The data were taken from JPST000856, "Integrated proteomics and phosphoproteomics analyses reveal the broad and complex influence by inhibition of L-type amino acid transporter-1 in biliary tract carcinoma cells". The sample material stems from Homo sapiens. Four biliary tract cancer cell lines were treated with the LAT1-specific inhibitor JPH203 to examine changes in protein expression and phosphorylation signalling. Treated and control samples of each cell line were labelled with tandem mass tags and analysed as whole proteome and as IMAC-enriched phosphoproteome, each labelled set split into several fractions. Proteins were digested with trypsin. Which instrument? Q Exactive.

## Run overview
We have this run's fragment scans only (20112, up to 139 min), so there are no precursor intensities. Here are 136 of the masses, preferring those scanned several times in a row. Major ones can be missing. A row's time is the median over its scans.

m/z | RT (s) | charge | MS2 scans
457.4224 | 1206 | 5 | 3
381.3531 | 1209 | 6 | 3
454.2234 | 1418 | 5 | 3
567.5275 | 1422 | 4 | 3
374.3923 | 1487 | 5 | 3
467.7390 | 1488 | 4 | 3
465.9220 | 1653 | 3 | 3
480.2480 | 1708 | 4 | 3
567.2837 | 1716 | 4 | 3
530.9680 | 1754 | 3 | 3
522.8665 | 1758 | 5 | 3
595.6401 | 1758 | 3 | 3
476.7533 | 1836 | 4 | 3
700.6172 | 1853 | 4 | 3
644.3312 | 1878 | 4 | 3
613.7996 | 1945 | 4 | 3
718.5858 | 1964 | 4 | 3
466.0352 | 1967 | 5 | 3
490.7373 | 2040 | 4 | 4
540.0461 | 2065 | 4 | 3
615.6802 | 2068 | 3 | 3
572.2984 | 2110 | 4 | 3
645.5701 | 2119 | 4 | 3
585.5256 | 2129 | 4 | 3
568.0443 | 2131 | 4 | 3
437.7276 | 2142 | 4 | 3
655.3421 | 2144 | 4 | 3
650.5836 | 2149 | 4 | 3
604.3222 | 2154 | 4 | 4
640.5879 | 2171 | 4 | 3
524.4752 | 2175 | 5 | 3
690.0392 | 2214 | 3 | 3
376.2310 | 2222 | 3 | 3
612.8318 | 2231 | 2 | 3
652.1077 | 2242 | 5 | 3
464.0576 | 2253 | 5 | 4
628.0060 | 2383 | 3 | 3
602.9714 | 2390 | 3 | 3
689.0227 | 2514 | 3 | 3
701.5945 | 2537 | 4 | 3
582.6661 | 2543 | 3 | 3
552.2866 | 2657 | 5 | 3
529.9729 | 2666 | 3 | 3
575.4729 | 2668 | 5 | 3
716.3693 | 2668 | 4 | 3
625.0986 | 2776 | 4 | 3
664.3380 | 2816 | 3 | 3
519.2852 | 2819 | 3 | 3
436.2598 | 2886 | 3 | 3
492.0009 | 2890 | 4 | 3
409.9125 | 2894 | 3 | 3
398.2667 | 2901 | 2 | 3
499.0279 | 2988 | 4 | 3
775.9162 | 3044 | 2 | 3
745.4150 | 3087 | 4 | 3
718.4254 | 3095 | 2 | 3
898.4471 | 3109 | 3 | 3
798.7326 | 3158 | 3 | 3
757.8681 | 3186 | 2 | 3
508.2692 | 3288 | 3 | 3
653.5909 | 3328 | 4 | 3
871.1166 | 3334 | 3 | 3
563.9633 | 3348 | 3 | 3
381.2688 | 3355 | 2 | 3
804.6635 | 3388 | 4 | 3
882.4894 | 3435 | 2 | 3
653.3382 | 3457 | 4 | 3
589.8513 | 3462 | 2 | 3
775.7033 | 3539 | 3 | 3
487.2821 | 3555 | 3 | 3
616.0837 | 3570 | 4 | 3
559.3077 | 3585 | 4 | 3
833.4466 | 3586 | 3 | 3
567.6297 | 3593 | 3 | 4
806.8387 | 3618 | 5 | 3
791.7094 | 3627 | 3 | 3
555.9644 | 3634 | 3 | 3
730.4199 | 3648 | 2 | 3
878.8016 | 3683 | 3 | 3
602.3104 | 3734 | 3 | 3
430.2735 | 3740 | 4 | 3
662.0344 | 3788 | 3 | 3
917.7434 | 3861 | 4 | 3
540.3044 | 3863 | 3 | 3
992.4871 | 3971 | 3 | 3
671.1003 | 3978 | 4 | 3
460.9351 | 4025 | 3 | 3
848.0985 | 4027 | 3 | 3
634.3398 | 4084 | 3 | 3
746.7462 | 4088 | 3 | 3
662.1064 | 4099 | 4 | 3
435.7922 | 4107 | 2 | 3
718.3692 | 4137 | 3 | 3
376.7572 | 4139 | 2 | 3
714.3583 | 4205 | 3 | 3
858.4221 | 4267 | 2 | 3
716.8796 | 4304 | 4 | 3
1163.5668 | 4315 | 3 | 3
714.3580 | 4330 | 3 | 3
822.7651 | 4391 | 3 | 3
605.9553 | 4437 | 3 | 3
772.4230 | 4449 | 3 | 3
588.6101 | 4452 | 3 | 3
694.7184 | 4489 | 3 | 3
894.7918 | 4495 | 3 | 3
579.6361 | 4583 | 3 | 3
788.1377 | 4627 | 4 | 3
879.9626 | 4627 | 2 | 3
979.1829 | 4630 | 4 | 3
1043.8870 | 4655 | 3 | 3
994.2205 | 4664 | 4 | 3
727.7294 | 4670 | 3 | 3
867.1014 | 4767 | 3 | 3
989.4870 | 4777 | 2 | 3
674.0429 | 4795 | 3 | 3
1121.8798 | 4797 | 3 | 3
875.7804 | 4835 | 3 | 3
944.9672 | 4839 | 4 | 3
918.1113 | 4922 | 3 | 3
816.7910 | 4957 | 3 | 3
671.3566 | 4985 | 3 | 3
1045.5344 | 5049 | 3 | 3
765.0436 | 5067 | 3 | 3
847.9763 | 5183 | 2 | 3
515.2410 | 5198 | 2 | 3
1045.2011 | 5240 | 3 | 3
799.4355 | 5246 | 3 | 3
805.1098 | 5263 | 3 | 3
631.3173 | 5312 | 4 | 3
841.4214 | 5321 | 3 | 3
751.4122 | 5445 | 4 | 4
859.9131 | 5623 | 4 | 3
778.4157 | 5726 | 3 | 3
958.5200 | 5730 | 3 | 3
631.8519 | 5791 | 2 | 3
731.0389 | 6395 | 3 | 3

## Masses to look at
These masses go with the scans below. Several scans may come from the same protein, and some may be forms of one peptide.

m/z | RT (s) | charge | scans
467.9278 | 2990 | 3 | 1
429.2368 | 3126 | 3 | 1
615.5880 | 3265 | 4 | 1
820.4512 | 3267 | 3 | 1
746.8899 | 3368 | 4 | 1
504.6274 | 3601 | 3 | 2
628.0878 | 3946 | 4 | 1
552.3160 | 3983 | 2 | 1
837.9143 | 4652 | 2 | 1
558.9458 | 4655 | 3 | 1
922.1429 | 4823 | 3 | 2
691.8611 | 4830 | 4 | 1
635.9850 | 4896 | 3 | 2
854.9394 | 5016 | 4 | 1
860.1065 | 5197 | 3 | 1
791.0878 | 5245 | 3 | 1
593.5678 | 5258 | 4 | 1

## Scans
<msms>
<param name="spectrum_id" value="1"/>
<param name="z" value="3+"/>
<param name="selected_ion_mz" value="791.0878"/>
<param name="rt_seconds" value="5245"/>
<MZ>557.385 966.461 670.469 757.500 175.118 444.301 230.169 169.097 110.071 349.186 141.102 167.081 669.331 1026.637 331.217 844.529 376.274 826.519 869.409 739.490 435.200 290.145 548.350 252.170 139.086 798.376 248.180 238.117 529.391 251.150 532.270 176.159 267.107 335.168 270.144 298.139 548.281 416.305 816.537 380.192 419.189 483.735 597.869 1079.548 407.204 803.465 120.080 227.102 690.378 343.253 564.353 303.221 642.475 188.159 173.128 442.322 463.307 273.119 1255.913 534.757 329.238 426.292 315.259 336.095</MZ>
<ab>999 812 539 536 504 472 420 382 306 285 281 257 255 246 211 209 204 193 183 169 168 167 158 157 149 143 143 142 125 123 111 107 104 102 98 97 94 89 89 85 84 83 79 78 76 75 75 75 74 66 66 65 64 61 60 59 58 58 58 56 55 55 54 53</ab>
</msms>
Ions assigned:
175.118: y(1)+
290.145: y(2)+
419.189: y(3)+
532.270: y(4)+
669.331: y(5)+
335.168: y(5)++
798.376: y(6)+
869.409: y(7)+
966.461: y(8)+
483.735: y(8)++
1079.548: y(9)+
331.217: b(1)+
444.301: b(2)+
557.385: b(3)+
670.469: b(4)+
757.500: b(5)+
844.529: b(6)+
273.119: y(2)-NH3+
426.292: b(2)-H2O+
739.490: b(5)-H2O+
826.519: b(6)-H2O+
1026.637: b(8)-H3PO4+
303.221: a(1)+
416.305: a(2)+
529.391: a(3)+
642.475: a(4)+
816.537: a(6)+
141.102: internal-PA-CO
169.097: internal-PA
251.150: internal-HL
267.107: internal-EH
298.139: internal-PAE
336.095: internal-S[+79.9663]PA
380.192: internal-EHL
435.200: internal-PAEH
548.281: internal-PAEHL
110.071: Imm-H
230.169: tag ion
Suggested sequence: [+229.1629]-TLLISSLS[+79.9663]PALPAEHLEDR
P(correct): 99%
Other possibilities: none found
Source protein: Putative RNA-binding protein 15B (RBM15B, Q8NDT2)

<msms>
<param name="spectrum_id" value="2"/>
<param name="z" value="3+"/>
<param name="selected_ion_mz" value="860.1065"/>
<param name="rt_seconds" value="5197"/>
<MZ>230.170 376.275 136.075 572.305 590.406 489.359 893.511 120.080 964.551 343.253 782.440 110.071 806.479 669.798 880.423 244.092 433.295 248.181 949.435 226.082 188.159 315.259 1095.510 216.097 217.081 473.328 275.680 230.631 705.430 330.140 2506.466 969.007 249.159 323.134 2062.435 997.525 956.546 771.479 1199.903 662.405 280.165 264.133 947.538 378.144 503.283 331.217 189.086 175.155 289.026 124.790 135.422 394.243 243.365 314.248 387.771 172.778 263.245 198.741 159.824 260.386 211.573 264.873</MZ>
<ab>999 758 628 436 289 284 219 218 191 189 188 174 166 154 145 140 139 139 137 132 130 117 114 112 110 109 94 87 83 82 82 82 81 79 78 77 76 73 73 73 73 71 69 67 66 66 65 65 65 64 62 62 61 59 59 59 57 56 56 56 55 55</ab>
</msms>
Ions assigned:
376.275: y(1)+
489.359: y(2)+
590.406: y(3)+
705.430: y(4)+
806.479: y(5)+
893.511: y(6)+
964.551: y(7)+
343.253: b(1)+
503.283: b(2)+
880.423: b(5)+
1095.510: b(8)+
572.305: b(3)-H3PO4+
782.440: b(5)-H3PO4+
949.435: b(6)-H2O+
997.525: b(8)-H3PO4+
315.259: a(1)+
189.086: internal-ST
216.097: internal-SGA
217.081: internal-TD
226.082: internal-NE-H2O
244.092: internal-NE
330.140: internal-SGAN
378.144: internal-S[+79.9663]PL
136.075: Imm-Y
230.170: tag ion
Suggested sequence: [+229.1629]-IC[+57.0215]S[+79.9663]PLSGANEYIASTDTLK[+229.1629]
P(correct): 90%
Other possibilities: none found
Source protein: Ribosomal protein S6 kinase delta-1 (RPS6KC1, Q96S38)

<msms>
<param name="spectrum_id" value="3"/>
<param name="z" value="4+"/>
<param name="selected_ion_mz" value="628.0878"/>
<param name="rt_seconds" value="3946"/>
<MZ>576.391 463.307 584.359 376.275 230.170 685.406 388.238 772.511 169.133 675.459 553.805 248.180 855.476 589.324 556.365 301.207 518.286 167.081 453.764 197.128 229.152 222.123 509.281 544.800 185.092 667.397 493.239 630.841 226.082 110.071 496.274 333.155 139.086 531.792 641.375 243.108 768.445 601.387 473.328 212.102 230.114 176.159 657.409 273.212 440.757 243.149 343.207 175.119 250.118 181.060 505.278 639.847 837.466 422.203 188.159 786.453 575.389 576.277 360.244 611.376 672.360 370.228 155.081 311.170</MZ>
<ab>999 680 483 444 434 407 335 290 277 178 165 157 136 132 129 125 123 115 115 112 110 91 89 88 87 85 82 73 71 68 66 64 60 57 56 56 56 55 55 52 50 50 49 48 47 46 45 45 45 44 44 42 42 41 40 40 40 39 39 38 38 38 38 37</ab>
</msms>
Ions assigned:
376.275: y(1)+
463.307: y(2)+
576.391: y(3)+
675.459: y(4)+
772.511: y(5)+
301.207: b(1)+
388.238: b(2)+
584.359: b(4)+
685.406: b(5)+
786.453: b(6)+
370.228: b(2)-H2O+
667.397: b(5)-H2O+
768.445: b(6)-H2O+
855.476: b(7)-H3PO4+
273.212: a(1)+
360.244: a(2)+
556.365: a(4)+
657.409: a(5)+
167.081: internal-SP-H2O
169.133: internal-PV-CO
185.092: internal-SP
197.128: internal-PV
212.102: internal-NP
230.114: internal-TQ
243.108: internal-QN
311.170: internal-NPV
230.170: tag ion
Suggested sequence: [+229.1629]-ASPVTTS[+79.9663]PTAATTQNPVLSK[+229.1629]
P(correct): 90%
Other possibilities: none found
Source protein: Isoform 3 of Ligand-dependent corepressor (LCOR, Q96JN0-3) (or a close relative)

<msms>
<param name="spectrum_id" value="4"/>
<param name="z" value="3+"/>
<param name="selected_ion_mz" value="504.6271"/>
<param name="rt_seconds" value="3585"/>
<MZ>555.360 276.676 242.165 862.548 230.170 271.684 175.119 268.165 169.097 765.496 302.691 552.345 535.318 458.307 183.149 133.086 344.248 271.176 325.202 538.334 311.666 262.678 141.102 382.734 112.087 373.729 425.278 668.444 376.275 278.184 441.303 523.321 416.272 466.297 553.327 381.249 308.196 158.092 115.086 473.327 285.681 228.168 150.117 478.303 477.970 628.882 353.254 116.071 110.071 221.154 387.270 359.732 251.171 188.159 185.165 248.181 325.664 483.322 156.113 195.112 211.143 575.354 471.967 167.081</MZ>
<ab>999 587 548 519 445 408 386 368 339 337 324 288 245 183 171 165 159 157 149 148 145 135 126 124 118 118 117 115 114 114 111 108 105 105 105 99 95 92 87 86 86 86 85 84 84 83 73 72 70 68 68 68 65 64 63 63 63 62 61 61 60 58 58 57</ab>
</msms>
Ions assigned:
175.119: y(1)+
387.270: y(3)+
458.307: y(4)+
555.360: y(5)+
278.184: y(5)++
668.444: y(6)+
765.496: y(7)+
862.548: y(8)+
483.322: b(2)+
242.165: b(2)++
325.664: b(3)++
158.092: y(1)-NH3+
271.176: y(2)-NH3+
538.334: y(5)-NH3+
466.297: b(2)-NH3+
552.345: b(3)-H3PO4+
276.676: b(3)-H3PO4++
325.202: b(4)-H3PO4++
373.729: b(5)-H3PO4++
471.967: parent-H3PO4+++
141.102: internal-PA-CO
169.097: internal-PA
183.149: internal-PL-CO
195.112: internal-PP
211.143: internal-PL
268.165: internal-PAV
308.196: internal-PPL
381.249: internal-LPAV
478.303: internal-PLPAV
575.354: internal-PPLPAV
112.087: Imm-R-NH3
230.170: tag ion
Suggested sequence: [+229.1629]-PRS[+79.9663]PPLPAVIR
P(correct): 99%
Other possibilities: none found
Source protein: ATPase MORC2 (MORC2, Q9Y6X9)

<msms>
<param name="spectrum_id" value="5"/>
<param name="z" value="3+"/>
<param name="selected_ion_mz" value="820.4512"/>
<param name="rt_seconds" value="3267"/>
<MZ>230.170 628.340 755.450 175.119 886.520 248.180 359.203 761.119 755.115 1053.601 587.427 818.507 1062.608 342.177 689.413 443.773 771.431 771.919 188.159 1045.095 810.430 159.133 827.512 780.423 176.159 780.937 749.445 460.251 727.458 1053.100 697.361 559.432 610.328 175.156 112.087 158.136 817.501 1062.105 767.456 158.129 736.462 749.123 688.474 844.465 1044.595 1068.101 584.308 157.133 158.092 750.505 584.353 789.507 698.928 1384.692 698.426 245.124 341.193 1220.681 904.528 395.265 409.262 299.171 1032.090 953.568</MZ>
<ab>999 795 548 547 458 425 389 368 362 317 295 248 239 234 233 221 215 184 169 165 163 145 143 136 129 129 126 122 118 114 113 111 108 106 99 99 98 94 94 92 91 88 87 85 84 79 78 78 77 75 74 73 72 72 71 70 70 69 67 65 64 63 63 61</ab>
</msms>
Ions assigned:
175.119: y(1)+
359.203: y(3)+
460.251: y(4)+
628.340: y(6)+
587.427: b(1)+
688.474: b(2)+
409.262: b(3)++
158.092: y(1)-NH3+
245.124: y(2)-NH3+
341.193: y(3)-H2O+
342.177: y(3)-NH3+
610.328: y(6)-H2O+
697.361: y(7)-H3PO4+
584.353: y(9)-H3PO4++
443.773: b(4)-H3PO4++
767.456: b(7)-H2O++
559.432: a(1)+
112.087: Imm-R-NH3
230.170: tag ion
Suggested sequence: [+229.1629]-K[+229.1629]TES[+79.9663]PIK[+229.1629]LS[+79.9663]PATPSR
P(correct): 99%
Other possibilities: none found
Source protein: ATPase MORC2 (MORC2, Q9Y6X9)

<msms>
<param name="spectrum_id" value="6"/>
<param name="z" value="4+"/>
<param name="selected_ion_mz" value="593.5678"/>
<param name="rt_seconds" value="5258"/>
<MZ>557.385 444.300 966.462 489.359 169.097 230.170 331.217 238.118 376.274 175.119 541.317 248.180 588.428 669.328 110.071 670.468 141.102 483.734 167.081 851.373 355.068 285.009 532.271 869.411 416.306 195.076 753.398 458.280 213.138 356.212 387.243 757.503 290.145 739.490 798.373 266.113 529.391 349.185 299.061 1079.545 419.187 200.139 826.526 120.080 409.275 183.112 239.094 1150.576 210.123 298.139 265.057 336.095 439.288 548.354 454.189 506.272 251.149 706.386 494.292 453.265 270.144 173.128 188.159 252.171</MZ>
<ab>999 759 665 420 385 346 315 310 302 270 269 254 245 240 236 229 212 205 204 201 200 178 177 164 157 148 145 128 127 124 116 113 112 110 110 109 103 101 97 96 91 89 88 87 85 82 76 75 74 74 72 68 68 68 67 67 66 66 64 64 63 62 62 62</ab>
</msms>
Same neutral mass as scan 1, at another charge and at about the same time. Shared peaks include that scan's y(3)+, y(4)+, y(5)+, y(6)+, y(7)+, y(8)+, y(8)++ and y(9)+.
Ions assigned:
175.119: y(1)+
290.145: y(2)+
419.187: y(3)+
532.271: y(4)+
669.328: y(5)+
798.373: y(6)+
869.411: y(7)+
966.462: y(8)+
483.734: y(8)++
1079.545: y(9)+
1150.576: y(10)+
331.217: b(1)+
444.300: b(2)+
557.385: b(3)+
670.468: b(4)+
757.503: b(5)+
739.490: b(5)-H2O+
826.526: b(6)-H2O+
416.306: a(2)+
529.391: a(3)+
141.102: internal-PA-CO
169.097: internal-PA
251.149: internal-HL
265.057: internal-S[+79.9663]P
298.139: internal-PAE
336.095: internal-S[+79.9663]PA
110.071: Imm-H
230.170: tag ion
Suggested sequence: [+229.1629]-TLLISSLS[+79.9663]PALPAEHLEDR
P(correct): 80%
Other possibilities: [+229.1629]-TLLISS[+79.9663]LSPALPAEHLEDR (15%)
Positional isomers that this scan does not fully resolve.
Source protein: Putative RNA-binding protein 15B (RBM15B, Q8NDT2)

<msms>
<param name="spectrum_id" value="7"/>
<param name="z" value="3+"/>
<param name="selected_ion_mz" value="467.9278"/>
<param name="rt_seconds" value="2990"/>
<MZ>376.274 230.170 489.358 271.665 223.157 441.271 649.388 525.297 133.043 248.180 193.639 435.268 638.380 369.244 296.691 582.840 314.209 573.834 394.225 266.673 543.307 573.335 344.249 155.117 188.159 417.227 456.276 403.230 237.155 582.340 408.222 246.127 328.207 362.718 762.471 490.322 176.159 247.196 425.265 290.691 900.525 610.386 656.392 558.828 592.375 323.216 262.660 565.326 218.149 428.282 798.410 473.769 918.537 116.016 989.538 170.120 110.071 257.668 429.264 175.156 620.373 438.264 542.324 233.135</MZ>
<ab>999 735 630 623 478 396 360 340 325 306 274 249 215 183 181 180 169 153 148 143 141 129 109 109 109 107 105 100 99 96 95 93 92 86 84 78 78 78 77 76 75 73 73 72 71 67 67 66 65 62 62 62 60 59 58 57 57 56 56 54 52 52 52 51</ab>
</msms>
Ions assigned:
376.274: y(1)+
489.358: y(2)+
649.388: y(3)+
762.471: y(4)+
193.639: b(1)++
237.155: b(2)++
456.276: b(2)-NH3+
542.324: b(3)-H3PO4+
271.665: b(3)-H3PO4++
328.207: b(4)-H3PO4++
408.222: b(5)-H3PO4++
435.268: parent-H3PO4+++
133.043: Imm-C(cam)
230.170: tag ion
Suggested sequence: [+229.1629]-RSS[+79.9663]LC[+57.0215]LK[+229.1629]
P(correct): 98%
Other possibilities: none found
Source protein: AT-rich interactive domain-containing protein 4B (ARID4B, Q4LE39)

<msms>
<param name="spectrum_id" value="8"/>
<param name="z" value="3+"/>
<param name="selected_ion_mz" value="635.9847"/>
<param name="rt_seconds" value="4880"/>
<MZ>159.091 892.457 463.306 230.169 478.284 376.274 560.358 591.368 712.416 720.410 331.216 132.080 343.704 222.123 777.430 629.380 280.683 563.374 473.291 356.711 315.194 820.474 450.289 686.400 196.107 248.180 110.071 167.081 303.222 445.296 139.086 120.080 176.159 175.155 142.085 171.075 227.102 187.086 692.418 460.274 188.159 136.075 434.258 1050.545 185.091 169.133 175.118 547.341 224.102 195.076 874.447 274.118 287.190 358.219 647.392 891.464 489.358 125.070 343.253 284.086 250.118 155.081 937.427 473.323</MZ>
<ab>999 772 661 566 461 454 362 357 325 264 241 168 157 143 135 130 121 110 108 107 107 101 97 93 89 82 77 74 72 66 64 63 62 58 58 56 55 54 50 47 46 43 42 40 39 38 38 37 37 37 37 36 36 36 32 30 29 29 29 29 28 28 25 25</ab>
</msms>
Ions assigned:
376.274: y(1)+
463.306: y(2)+
560.358: y(3)+
280.683: y(3)++
331.216: b(1)+
478.284: b(2)+
591.368: b(3)+
720.410: b(4)+
777.430: b(5)+
892.457: b(6)+
445.296: y(2)-H2O+
629.380: y(4)-H3PO4+
315.194: y(4)-H3PO4++
460.274: b(2)-H2O+
874.447: b(6)-H2O+
303.222: a(1)+
450.289: a(2)+
563.374: a(3)+
692.418: a(4)+
167.081: internal-PS-H2O
185.091: internal-PS
120.080: Imm-F
159.091: Imm-W
230.169: tag ion
Suggested sequence: [+229.1629]-TFLEGDWTS[+79.9663]PSK[+229.1629]
P(correct): 90%
Other possibilities: [+229.1629]-TFLEGDWT[+79.9663]SPSK[+229.1629] (10%)
Positional isomers that this scan does not fully resolve.
Source protein: Putative RNA-binding protein 15B (RBM15B, Q8NDT2)

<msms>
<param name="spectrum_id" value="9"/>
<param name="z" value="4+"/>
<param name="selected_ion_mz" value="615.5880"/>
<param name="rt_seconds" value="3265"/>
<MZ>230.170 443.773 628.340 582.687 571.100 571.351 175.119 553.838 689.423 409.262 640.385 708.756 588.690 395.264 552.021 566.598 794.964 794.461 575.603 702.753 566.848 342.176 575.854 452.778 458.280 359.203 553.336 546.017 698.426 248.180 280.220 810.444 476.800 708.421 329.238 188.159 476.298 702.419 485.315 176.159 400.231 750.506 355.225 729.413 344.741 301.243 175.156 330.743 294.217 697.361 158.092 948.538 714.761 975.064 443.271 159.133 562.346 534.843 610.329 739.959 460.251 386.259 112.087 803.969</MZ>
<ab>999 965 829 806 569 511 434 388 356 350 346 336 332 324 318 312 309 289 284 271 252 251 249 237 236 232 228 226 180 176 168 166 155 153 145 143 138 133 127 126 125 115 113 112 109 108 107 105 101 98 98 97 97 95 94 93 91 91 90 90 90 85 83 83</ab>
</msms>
The same neutral mass as scan 5, in a different charge state and at about the same time. Shared peaks include that scan's b(3)++, y(1)+, y(3)+, y(4)+ and y(6)+.
Ions assigned:
175.119: y(1)+
359.203: y(3)+
460.251: y(4)+
628.340: y(6)+
294.217: b(1)++
344.741: b(2)++
409.262: b(3)++
158.092: y(1)-NH3+
342.176: y(3)-NH3+
610.329: y(6)-H2O+
697.361: y(7)-H3PO4+
810.444: y(8)-H3PO4+
689.423: y(11)-H3PO4++
729.413: y(11)-H2O++
443.773: b(4)-H3PO4++
112.087: Imm-R-NH3
230.170: tag ion
Suggested sequence: [+229.1629]-K[+229.1629]TES[+79.9663]PIK[+229.1629]LS[+79.9663]PATPSR
P(correct): 99%
Other possibilities: none found
Source protein: ATPase MORC2 (MORC2, Q9Y6X9)

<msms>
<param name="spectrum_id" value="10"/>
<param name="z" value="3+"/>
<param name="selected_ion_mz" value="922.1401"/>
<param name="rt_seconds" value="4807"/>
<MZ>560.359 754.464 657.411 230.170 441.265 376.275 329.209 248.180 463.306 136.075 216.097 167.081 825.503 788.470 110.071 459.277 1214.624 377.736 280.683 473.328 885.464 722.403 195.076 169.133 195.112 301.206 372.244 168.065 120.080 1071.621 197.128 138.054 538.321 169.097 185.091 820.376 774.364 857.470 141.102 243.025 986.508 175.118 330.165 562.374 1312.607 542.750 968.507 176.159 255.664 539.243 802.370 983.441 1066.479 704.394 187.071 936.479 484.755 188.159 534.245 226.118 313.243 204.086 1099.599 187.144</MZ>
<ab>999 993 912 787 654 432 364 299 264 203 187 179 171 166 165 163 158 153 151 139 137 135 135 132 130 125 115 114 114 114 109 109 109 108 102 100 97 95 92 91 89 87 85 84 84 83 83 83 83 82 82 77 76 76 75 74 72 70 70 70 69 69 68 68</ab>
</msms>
Ions assigned:
376.275: y(1)+
463.306: y(2)+
560.359: y(3)+
280.683: y(3)++
657.411: y(4)+
329.209: y(4)++
754.464: y(5)+
377.736: y(5)++
825.503: y(6)+
301.206: b(1)+
372.244: b(2)+
539.243: b(3)+
820.376: b(6)+
983.441: b(7)+
1312.607: b(10)+
441.265: b(3)-H3PO4+
538.321: b(4)-H3PO4+
722.403: b(6)-H3PO4+
802.370: b(6)-H2O+
885.464: b(7)-H3PO4+
986.508: b(8)-H3PO4+
1066.479: b(8)-H2O+
1099.599: b(9)-H3PO4+
1214.624: b(10)-H3PO4+
141.102: internal-AP-CO
167.081: internal-PS-H2O
169.097: internal-AP
185.091: internal-PS
187.071: internal-GE
195.112: internal-PP
216.097: internal-SQ
330.165: internal-TLD
136.075: Imm-Y
230.170: tag ion
Suggested sequence: [+229.1629]-AAS[+79.9663]PPSYTLDLGESQLAPPPSK[+229.1629]
P(correct): 90%
Other possibilities: none found
Source protein: Striatin-interacting protein 2 (STRIP2, Q9ULQ0)

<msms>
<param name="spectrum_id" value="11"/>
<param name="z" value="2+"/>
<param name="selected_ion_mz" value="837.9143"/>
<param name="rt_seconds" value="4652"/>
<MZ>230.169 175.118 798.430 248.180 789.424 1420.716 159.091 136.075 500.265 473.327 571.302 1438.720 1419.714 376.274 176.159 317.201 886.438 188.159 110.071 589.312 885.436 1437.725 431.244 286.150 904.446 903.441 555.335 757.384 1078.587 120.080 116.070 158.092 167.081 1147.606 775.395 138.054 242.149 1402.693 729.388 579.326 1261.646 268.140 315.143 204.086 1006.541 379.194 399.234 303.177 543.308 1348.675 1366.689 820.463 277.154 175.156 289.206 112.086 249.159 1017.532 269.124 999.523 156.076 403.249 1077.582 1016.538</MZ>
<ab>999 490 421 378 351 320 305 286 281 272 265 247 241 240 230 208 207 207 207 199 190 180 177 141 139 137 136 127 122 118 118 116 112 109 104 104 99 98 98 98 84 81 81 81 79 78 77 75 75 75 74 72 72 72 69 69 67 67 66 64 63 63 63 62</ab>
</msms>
Ions assigned:
175.118: y(1)+
303.177: y(2)+
579.326: y(4)+
820.463: y(6)+
1006.541: y(7)+
1077.582: y(8)+
317.201: b(1)+
431.244: b(2)+
158.092: y(1)-NH3+
286.150: y(2)-NH3+
399.234: y(3)-NH3+
500.265: b(3)-H3PO4+
571.302: b(4)-H3PO4+
757.384: b(5)-H3PO4+
885.436: b(6)-H3PO4+
289.206: a(1)+
403.249: a(2)+
112.086: Imm-R-NH3
136.075: Imm-Y
159.091: Imm-W
230.169: tag ion
886.438: b(6)-H3PO4+ 13C
Suggested sequence: [+229.1629]-SNS[+79.9663]AWQIYLQR
P(correct): 98%
Other possibilities: none found
Source protein: Misshapen-like kinase 1 (MINK1, Q8N4C8)

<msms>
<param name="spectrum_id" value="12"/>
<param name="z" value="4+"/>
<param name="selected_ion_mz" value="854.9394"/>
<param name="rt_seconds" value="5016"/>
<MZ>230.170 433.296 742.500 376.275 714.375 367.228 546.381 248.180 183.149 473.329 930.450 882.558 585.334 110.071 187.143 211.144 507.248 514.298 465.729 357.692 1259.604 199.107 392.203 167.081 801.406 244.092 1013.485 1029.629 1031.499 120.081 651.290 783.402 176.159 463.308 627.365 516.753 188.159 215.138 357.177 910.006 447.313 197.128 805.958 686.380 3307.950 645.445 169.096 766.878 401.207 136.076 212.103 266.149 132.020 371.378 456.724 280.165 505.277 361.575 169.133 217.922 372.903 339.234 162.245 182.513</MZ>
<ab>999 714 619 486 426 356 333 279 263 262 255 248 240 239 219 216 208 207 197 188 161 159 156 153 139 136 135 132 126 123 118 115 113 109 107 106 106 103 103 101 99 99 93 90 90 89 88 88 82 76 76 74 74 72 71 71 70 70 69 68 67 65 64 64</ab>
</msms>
Ions assigned:
376.275: y(1)+
433.296: y(2)+
546.381: y(3)+
645.445: y(4)+
742.500: y(5)+
367.228: b(1)+
514.298: b(2)+
585.334: b(3)+
714.375: b(4)+
357.692: b(4)++
801.406: b(5)+
401.207: b(5)++
930.450: b(6)+
465.729: b(6)++
1031.499: b(7)+
1259.604: b(9)+
882.558: y(7)-H3PO4+
1029.629: y(8)-H3PO4+
783.402: b(5)-H2O+
392.203: b(5)-H2O++
456.724: b(6)-H2O++
1013.485: b(7)-H2O+
507.248: b(7)-H2O++
339.234: a(1)+
686.380: a(4)+
169.133: internal-PV-CO
183.149: internal-LP-CO
187.143: internal-TL-CO
197.128: internal-PV
211.144: internal-LP
212.103: internal-NP
215.138: internal-TL
244.092: internal-DQ
357.177: internal-LDQ
110.071: Imm-H
120.081: Imm-F
230.170: tag ion
Suggested sequence: [+229.1629]-HFAESETLDQLPLTNPEHFGT[+79.9663]PVIGK[+229.1629] with an M+1 precursor
P(correct): 99%
Other possibilities: none found
Source protein: AT-rich interactive domain-containing protein 4B (ARID4B, Q4LE39)

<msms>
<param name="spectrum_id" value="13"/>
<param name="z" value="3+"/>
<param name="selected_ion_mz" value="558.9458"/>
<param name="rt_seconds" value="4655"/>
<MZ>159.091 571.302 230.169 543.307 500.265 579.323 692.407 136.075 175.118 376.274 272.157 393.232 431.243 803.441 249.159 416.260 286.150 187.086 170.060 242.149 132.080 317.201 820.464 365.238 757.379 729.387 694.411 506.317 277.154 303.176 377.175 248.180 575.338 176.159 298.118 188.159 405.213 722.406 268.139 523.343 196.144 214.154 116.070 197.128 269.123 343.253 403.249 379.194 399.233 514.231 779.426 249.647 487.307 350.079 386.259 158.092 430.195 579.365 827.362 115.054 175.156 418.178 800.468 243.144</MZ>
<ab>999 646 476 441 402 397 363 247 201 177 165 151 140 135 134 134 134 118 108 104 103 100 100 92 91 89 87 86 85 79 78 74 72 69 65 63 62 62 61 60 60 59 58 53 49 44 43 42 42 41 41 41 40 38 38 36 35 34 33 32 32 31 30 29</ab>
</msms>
The same neutral mass as scan 11, at another charge and at about the same time. Recurring here: that scan's b(1)+, b(2)+, y(1)+, y(2)+, y(4)+ and y(6)+.
Ions assigned:
175.118: y(1)+
303.176: y(2)+
416.260: y(3)+
579.323: y(4)+
692.407: y(5)+
820.464: y(6)+
317.201: b(1)+
431.243: b(2)+
158.092: y(1)-NH3+
286.150: y(2)-NH3+
399.233: y(3)-NH3+
803.441: y(6)-NH3+
500.265: b(3)-H3PO4+
571.302: b(4)-H3PO4+
757.379: b(5)-H3PO4+
403.249: a(2)+
214.154: internal-QI-CO
242.149: internal-QI
249.159: internal-IY-CO
277.154: internal-IY
405.213: internal-QIY
136.075: Imm-Y
159.091: Imm-W
230.169: tag ion
Suggested sequence: [+229.1629]-SNS[+79.9663]AWQIYLQR
P(correct): 99%
Other possibilities: none found
Source protein: Misshapen-like kinase 1 (MINK1, Q8N4C8)

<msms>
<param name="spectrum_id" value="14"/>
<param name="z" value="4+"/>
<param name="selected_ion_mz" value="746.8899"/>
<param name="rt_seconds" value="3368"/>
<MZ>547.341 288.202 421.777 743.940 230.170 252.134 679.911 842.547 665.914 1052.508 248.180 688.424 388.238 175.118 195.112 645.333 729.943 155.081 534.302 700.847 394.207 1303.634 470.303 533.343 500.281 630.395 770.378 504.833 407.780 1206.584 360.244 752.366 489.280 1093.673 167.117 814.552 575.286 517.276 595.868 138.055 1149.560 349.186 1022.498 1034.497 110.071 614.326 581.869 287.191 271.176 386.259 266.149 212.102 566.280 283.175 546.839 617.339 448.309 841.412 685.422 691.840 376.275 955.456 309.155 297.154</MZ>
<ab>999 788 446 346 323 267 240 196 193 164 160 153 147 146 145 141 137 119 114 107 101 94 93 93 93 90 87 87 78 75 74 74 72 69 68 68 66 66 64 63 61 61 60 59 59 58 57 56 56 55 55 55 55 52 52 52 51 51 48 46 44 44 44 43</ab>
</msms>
Ions assigned:
175.118: y(1)+
288.202: y(2)+
500.281: y(4)+
614.326: y(5)+
287.191: b(1)+
388.238: b(2)+
842.547: b(4)+
421.777: b(4)++
470.303: b(5)++
1093.673: b(7)+
547.341: b(7)++
595.868: b(8)++
679.911: b(10)++
743.940: b(11)++
271.176: y(2)-NH3+
770.378: y(7)-H3PO4+
841.412: y(8)-H3PO4+
955.456: y(9)-H3PO4+
1052.508: y(10)-H3PO4+
1149.560: y(11)-H3PO4+
575.286: y(11)-H3PO4++
1206.584: y(12)-H3PO4+
1303.634: y(13)-H3PO4+
700.847: y(14)-H3PO4++
360.244: a(2)+
814.552: a(4)+
155.081: internal-PG
167.117: internal-PP-CO
195.112: internal-PP
212.102: internal-PN
252.134: internal-PPG
266.149: internal-PPA
297.154: internal-PAQ
309.155: internal-PPN
349.186: internal-PPGP
394.207: internal-PPAQ
517.276: internal-PPGPPA
230.170: tag ion
Suggested sequence: [+229.1629]-GTPK[+229.1629]PPGPPAQPPGPPNASS[+79.9663]NPDLR
P(correct): 50%
Other possibilities: [+229.1629]-GTPK[+229.1629]PPGPPAQPPGPPNAS[+79.9663]SNPDLR (45%)
Positional isomers that this scan does not fully resolve.
Source protein: Misshapen-like kinase 1 (MINK1, Q8N4C8)

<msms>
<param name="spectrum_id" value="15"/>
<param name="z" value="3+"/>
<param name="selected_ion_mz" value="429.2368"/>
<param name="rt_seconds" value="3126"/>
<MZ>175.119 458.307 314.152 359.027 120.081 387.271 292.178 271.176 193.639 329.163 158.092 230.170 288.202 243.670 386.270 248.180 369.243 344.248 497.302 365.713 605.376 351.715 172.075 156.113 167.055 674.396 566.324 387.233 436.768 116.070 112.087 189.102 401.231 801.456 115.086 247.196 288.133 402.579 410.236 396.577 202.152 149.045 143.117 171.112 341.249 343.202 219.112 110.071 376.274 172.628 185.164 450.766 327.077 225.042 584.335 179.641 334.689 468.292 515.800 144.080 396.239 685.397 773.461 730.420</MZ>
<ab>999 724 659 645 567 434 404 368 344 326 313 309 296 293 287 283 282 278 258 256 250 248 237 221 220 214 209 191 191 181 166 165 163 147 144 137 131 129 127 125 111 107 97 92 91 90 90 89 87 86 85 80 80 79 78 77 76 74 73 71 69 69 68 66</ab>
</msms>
Ions assigned:
175.119: y(1)+
288.202: y(2)+
387.271: y(3)+
458.307: y(4)+
605.376: y(5)+
386.270: b(1)+
193.639: b(1)++
158.092: y(1)-NH3+
271.176: y(2)-NH3+
674.396: y(6)-H3PO4+
497.302: b(2)-NH3+
292.178: b(3)-H3PO4++
730.420: b(4)-H3PO4+
365.713: b(4)-H3PO4++
801.456: b(5)-H3PO4+
401.231: b(5)-H3PO4++
450.766: b(6)-H3PO4++
396.577: parent-H3PO4+++
143.117: internal-AV-CO
171.112: internal-AV
219.112: internal-FA
112.087: Imm-R-NH3
120.081: Imm-F
230.170: tag ion
Suggested sequence: [+229.1629]-RQS[+79.9663]FAVLR
P(correct): 99%
Other possibilities: none found
Source protein: Protein phosphatase Slingshot homolog 3 (SSH3, Q8TE77)

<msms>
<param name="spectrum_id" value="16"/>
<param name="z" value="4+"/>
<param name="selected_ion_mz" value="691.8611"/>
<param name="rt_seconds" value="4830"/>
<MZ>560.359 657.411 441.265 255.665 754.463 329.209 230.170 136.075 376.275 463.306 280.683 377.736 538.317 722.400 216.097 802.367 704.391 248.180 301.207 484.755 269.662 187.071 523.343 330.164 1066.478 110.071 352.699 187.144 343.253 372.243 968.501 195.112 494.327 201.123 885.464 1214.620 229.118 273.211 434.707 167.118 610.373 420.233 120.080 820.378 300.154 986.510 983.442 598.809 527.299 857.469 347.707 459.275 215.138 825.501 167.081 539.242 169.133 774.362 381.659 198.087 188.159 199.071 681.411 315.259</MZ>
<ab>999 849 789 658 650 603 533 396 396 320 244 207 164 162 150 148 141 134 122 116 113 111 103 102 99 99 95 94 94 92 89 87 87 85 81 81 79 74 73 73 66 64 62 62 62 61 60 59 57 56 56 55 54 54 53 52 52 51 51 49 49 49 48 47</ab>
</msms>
Same neutral mass as scan 10, in a different charge state and at about the same time. Recurring here: scan 10's y(2)+, y(3)+, y(3)++, y(4)+, y(4)++, y(5)+, y(5)++ and y(6)+.
Ions assigned:
376.275: y(1)+
463.306: y(2)+
560.359: y(3)+
280.683: y(3)++
657.411: y(4)+
329.209: y(4)++
754.463: y(5)+
377.736: y(5)++
825.501: y(6)+
301.207: b(1)+
372.243: b(2)+
539.242: b(3)+
820.378: b(6)+
983.442: b(7)+
441.265: b(3)-H3PO4+
538.317: b(4)-H3PO4+
722.400: b(6)-H3PO4+
802.367: b(6)-H2O+
885.464: b(7)-H3PO4+
986.510: b(8)-H3PO4+
1066.478: b(8)-H2O+
1214.620: b(10)-H3PO4+
273.211: a(1)+
167.118: internal-PP-CO
187.071: internal-GE
187.144: internal-TL-CO
195.112: internal-PP
198.087: internal-SQ-H2O
201.123: internal-LD-CO
215.138: internal-TL
216.097: internal-SQ
229.118: internal-LD
300.154: internal-LGE
330.164: internal-TLD
136.075: Imm-Y
230.170: tag ion
Suggested sequence: [+229.1629]-AAS[+79.9663]PPSYTLDLGESQLAPPPSK[+229.1629]
P(correct): 99%
Other possibilities: none found
Source protein: Striatin-interacting protein 2 (STRIP2, Q9ULQ0)

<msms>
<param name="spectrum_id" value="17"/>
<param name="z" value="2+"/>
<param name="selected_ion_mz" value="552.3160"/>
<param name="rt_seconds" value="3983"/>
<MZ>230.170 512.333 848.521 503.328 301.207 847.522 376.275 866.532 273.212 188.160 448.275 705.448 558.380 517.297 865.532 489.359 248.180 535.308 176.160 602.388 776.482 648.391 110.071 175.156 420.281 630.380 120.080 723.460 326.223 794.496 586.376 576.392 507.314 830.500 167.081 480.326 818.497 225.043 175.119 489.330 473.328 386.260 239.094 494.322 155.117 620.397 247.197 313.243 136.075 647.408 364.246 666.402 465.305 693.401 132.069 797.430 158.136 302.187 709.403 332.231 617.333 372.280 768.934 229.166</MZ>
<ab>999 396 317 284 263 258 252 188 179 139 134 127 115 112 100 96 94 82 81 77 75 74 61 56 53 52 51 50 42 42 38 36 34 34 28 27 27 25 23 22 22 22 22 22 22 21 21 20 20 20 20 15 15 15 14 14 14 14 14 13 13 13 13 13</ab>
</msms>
Ions assigned: no ion series assigned
Suggested sequence: no peptide assigned

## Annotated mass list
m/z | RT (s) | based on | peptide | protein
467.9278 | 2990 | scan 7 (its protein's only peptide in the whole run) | [+229.1629]-RSS[+79.9663]LC[+57.0215]LK[+229.1629] | ARID4B (rests on one peptide)
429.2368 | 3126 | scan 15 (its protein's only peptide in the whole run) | [+229.1629]-RQS[+79.9663]FAVLR | SSH3 (rests on one peptide)
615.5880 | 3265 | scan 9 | [+229.1629]-K[+229.1629]TES[+79.9663]PIK[+229.1629]LS[+79.9663]PATPSR | MORC2
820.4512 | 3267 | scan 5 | [+229.1629]-K[+229.1629]TES[+79.9663]PIK[+229.1629]LS[+79.9663]PATPSR | MORC2
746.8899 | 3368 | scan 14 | [+229.1629]-GTPK[+229.1629]PPGPPAQPPGPPNASS[+79.9663]NPDLR (site uncertain) | MINK1
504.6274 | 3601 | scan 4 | [+229.1629]-PRS[+79.9663]PPLPAVIR | MORC2
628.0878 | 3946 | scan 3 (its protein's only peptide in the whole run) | [+229.1629]-ASPVTTS[+79.9663]PTAATTQNPVLSK[+229.1629] | LCOR (or a close relative) (rests on one peptide)
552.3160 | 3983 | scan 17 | unknown | -
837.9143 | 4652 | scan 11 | [+229.1629]-SNS[+79.9663]AWQIYLQR | MINK1
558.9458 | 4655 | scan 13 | [+229.1629]-SNS[+79.9663]AWQIYLQR | MINK1
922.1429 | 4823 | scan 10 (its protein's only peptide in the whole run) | [+229.1629]-AAS[+79.9663]PPSYTLDLGESQLAPPPSK[+229.1629] | STRIP2 (rests on one peptide)
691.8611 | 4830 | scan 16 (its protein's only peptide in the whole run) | [+229.1629]-AAS[+79.9663]PPSYTLDLGESQLAPPPSK[+229.1629] | STRIP2 (rests on one peptide)
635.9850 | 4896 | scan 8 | [+229.1629]-TFLEGDWTS[+79.9663]PSK[+229.1629] (site uncertain) | RBM15B
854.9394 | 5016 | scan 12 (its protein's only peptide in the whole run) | [+229.1629]-HFAESETLDQLPLTNPEHFGT[+79.9663]PVIGK[+229.1629] with an M+1 precursor | ARID4B (rests on one peptide)
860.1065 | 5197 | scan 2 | [+229.1629]-IC[+57.0215]S[+79.9663]PLSGANEYIASTDTLK[+229.1629] | RPS6KC1
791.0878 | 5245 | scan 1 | [+229.1629]-TLLISSLS[+79.9663]PALPAEHLEDR | RBM15B
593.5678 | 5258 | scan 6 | [+229.1629]-TLLISSLS[+79.9663]PALPAEHLEDR (site uncertain) | RBM15B

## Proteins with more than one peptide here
- Scans 1, 6 and 8: 2 peptides of Putative RNA-binding protein 15B (RBM15B, Q8NDT2). These scans cover residues 140-158 and 544-555 of its 890 residues.
- Scans 4, 5 and 9: 2 peptides of ATPase MORC2 (MORC2, Q9Y6X9). These scans cover residues 613-623 and 722-736 of its 1032 residues.
- Scans 7 and 12: 2 peptides of AT-rich interactive domain-containing protein 4B (ARID4B, Q4LE39). These scans cover residues 103-109 and 113-138 of its 1312 residues.
- Scans 11, 13 and 14: 2 peptides of Misshapen-like kinase 1 (MINK1, Q8N4C8). These scans cover residues 699-709 and 714-738 of its 1332 residues.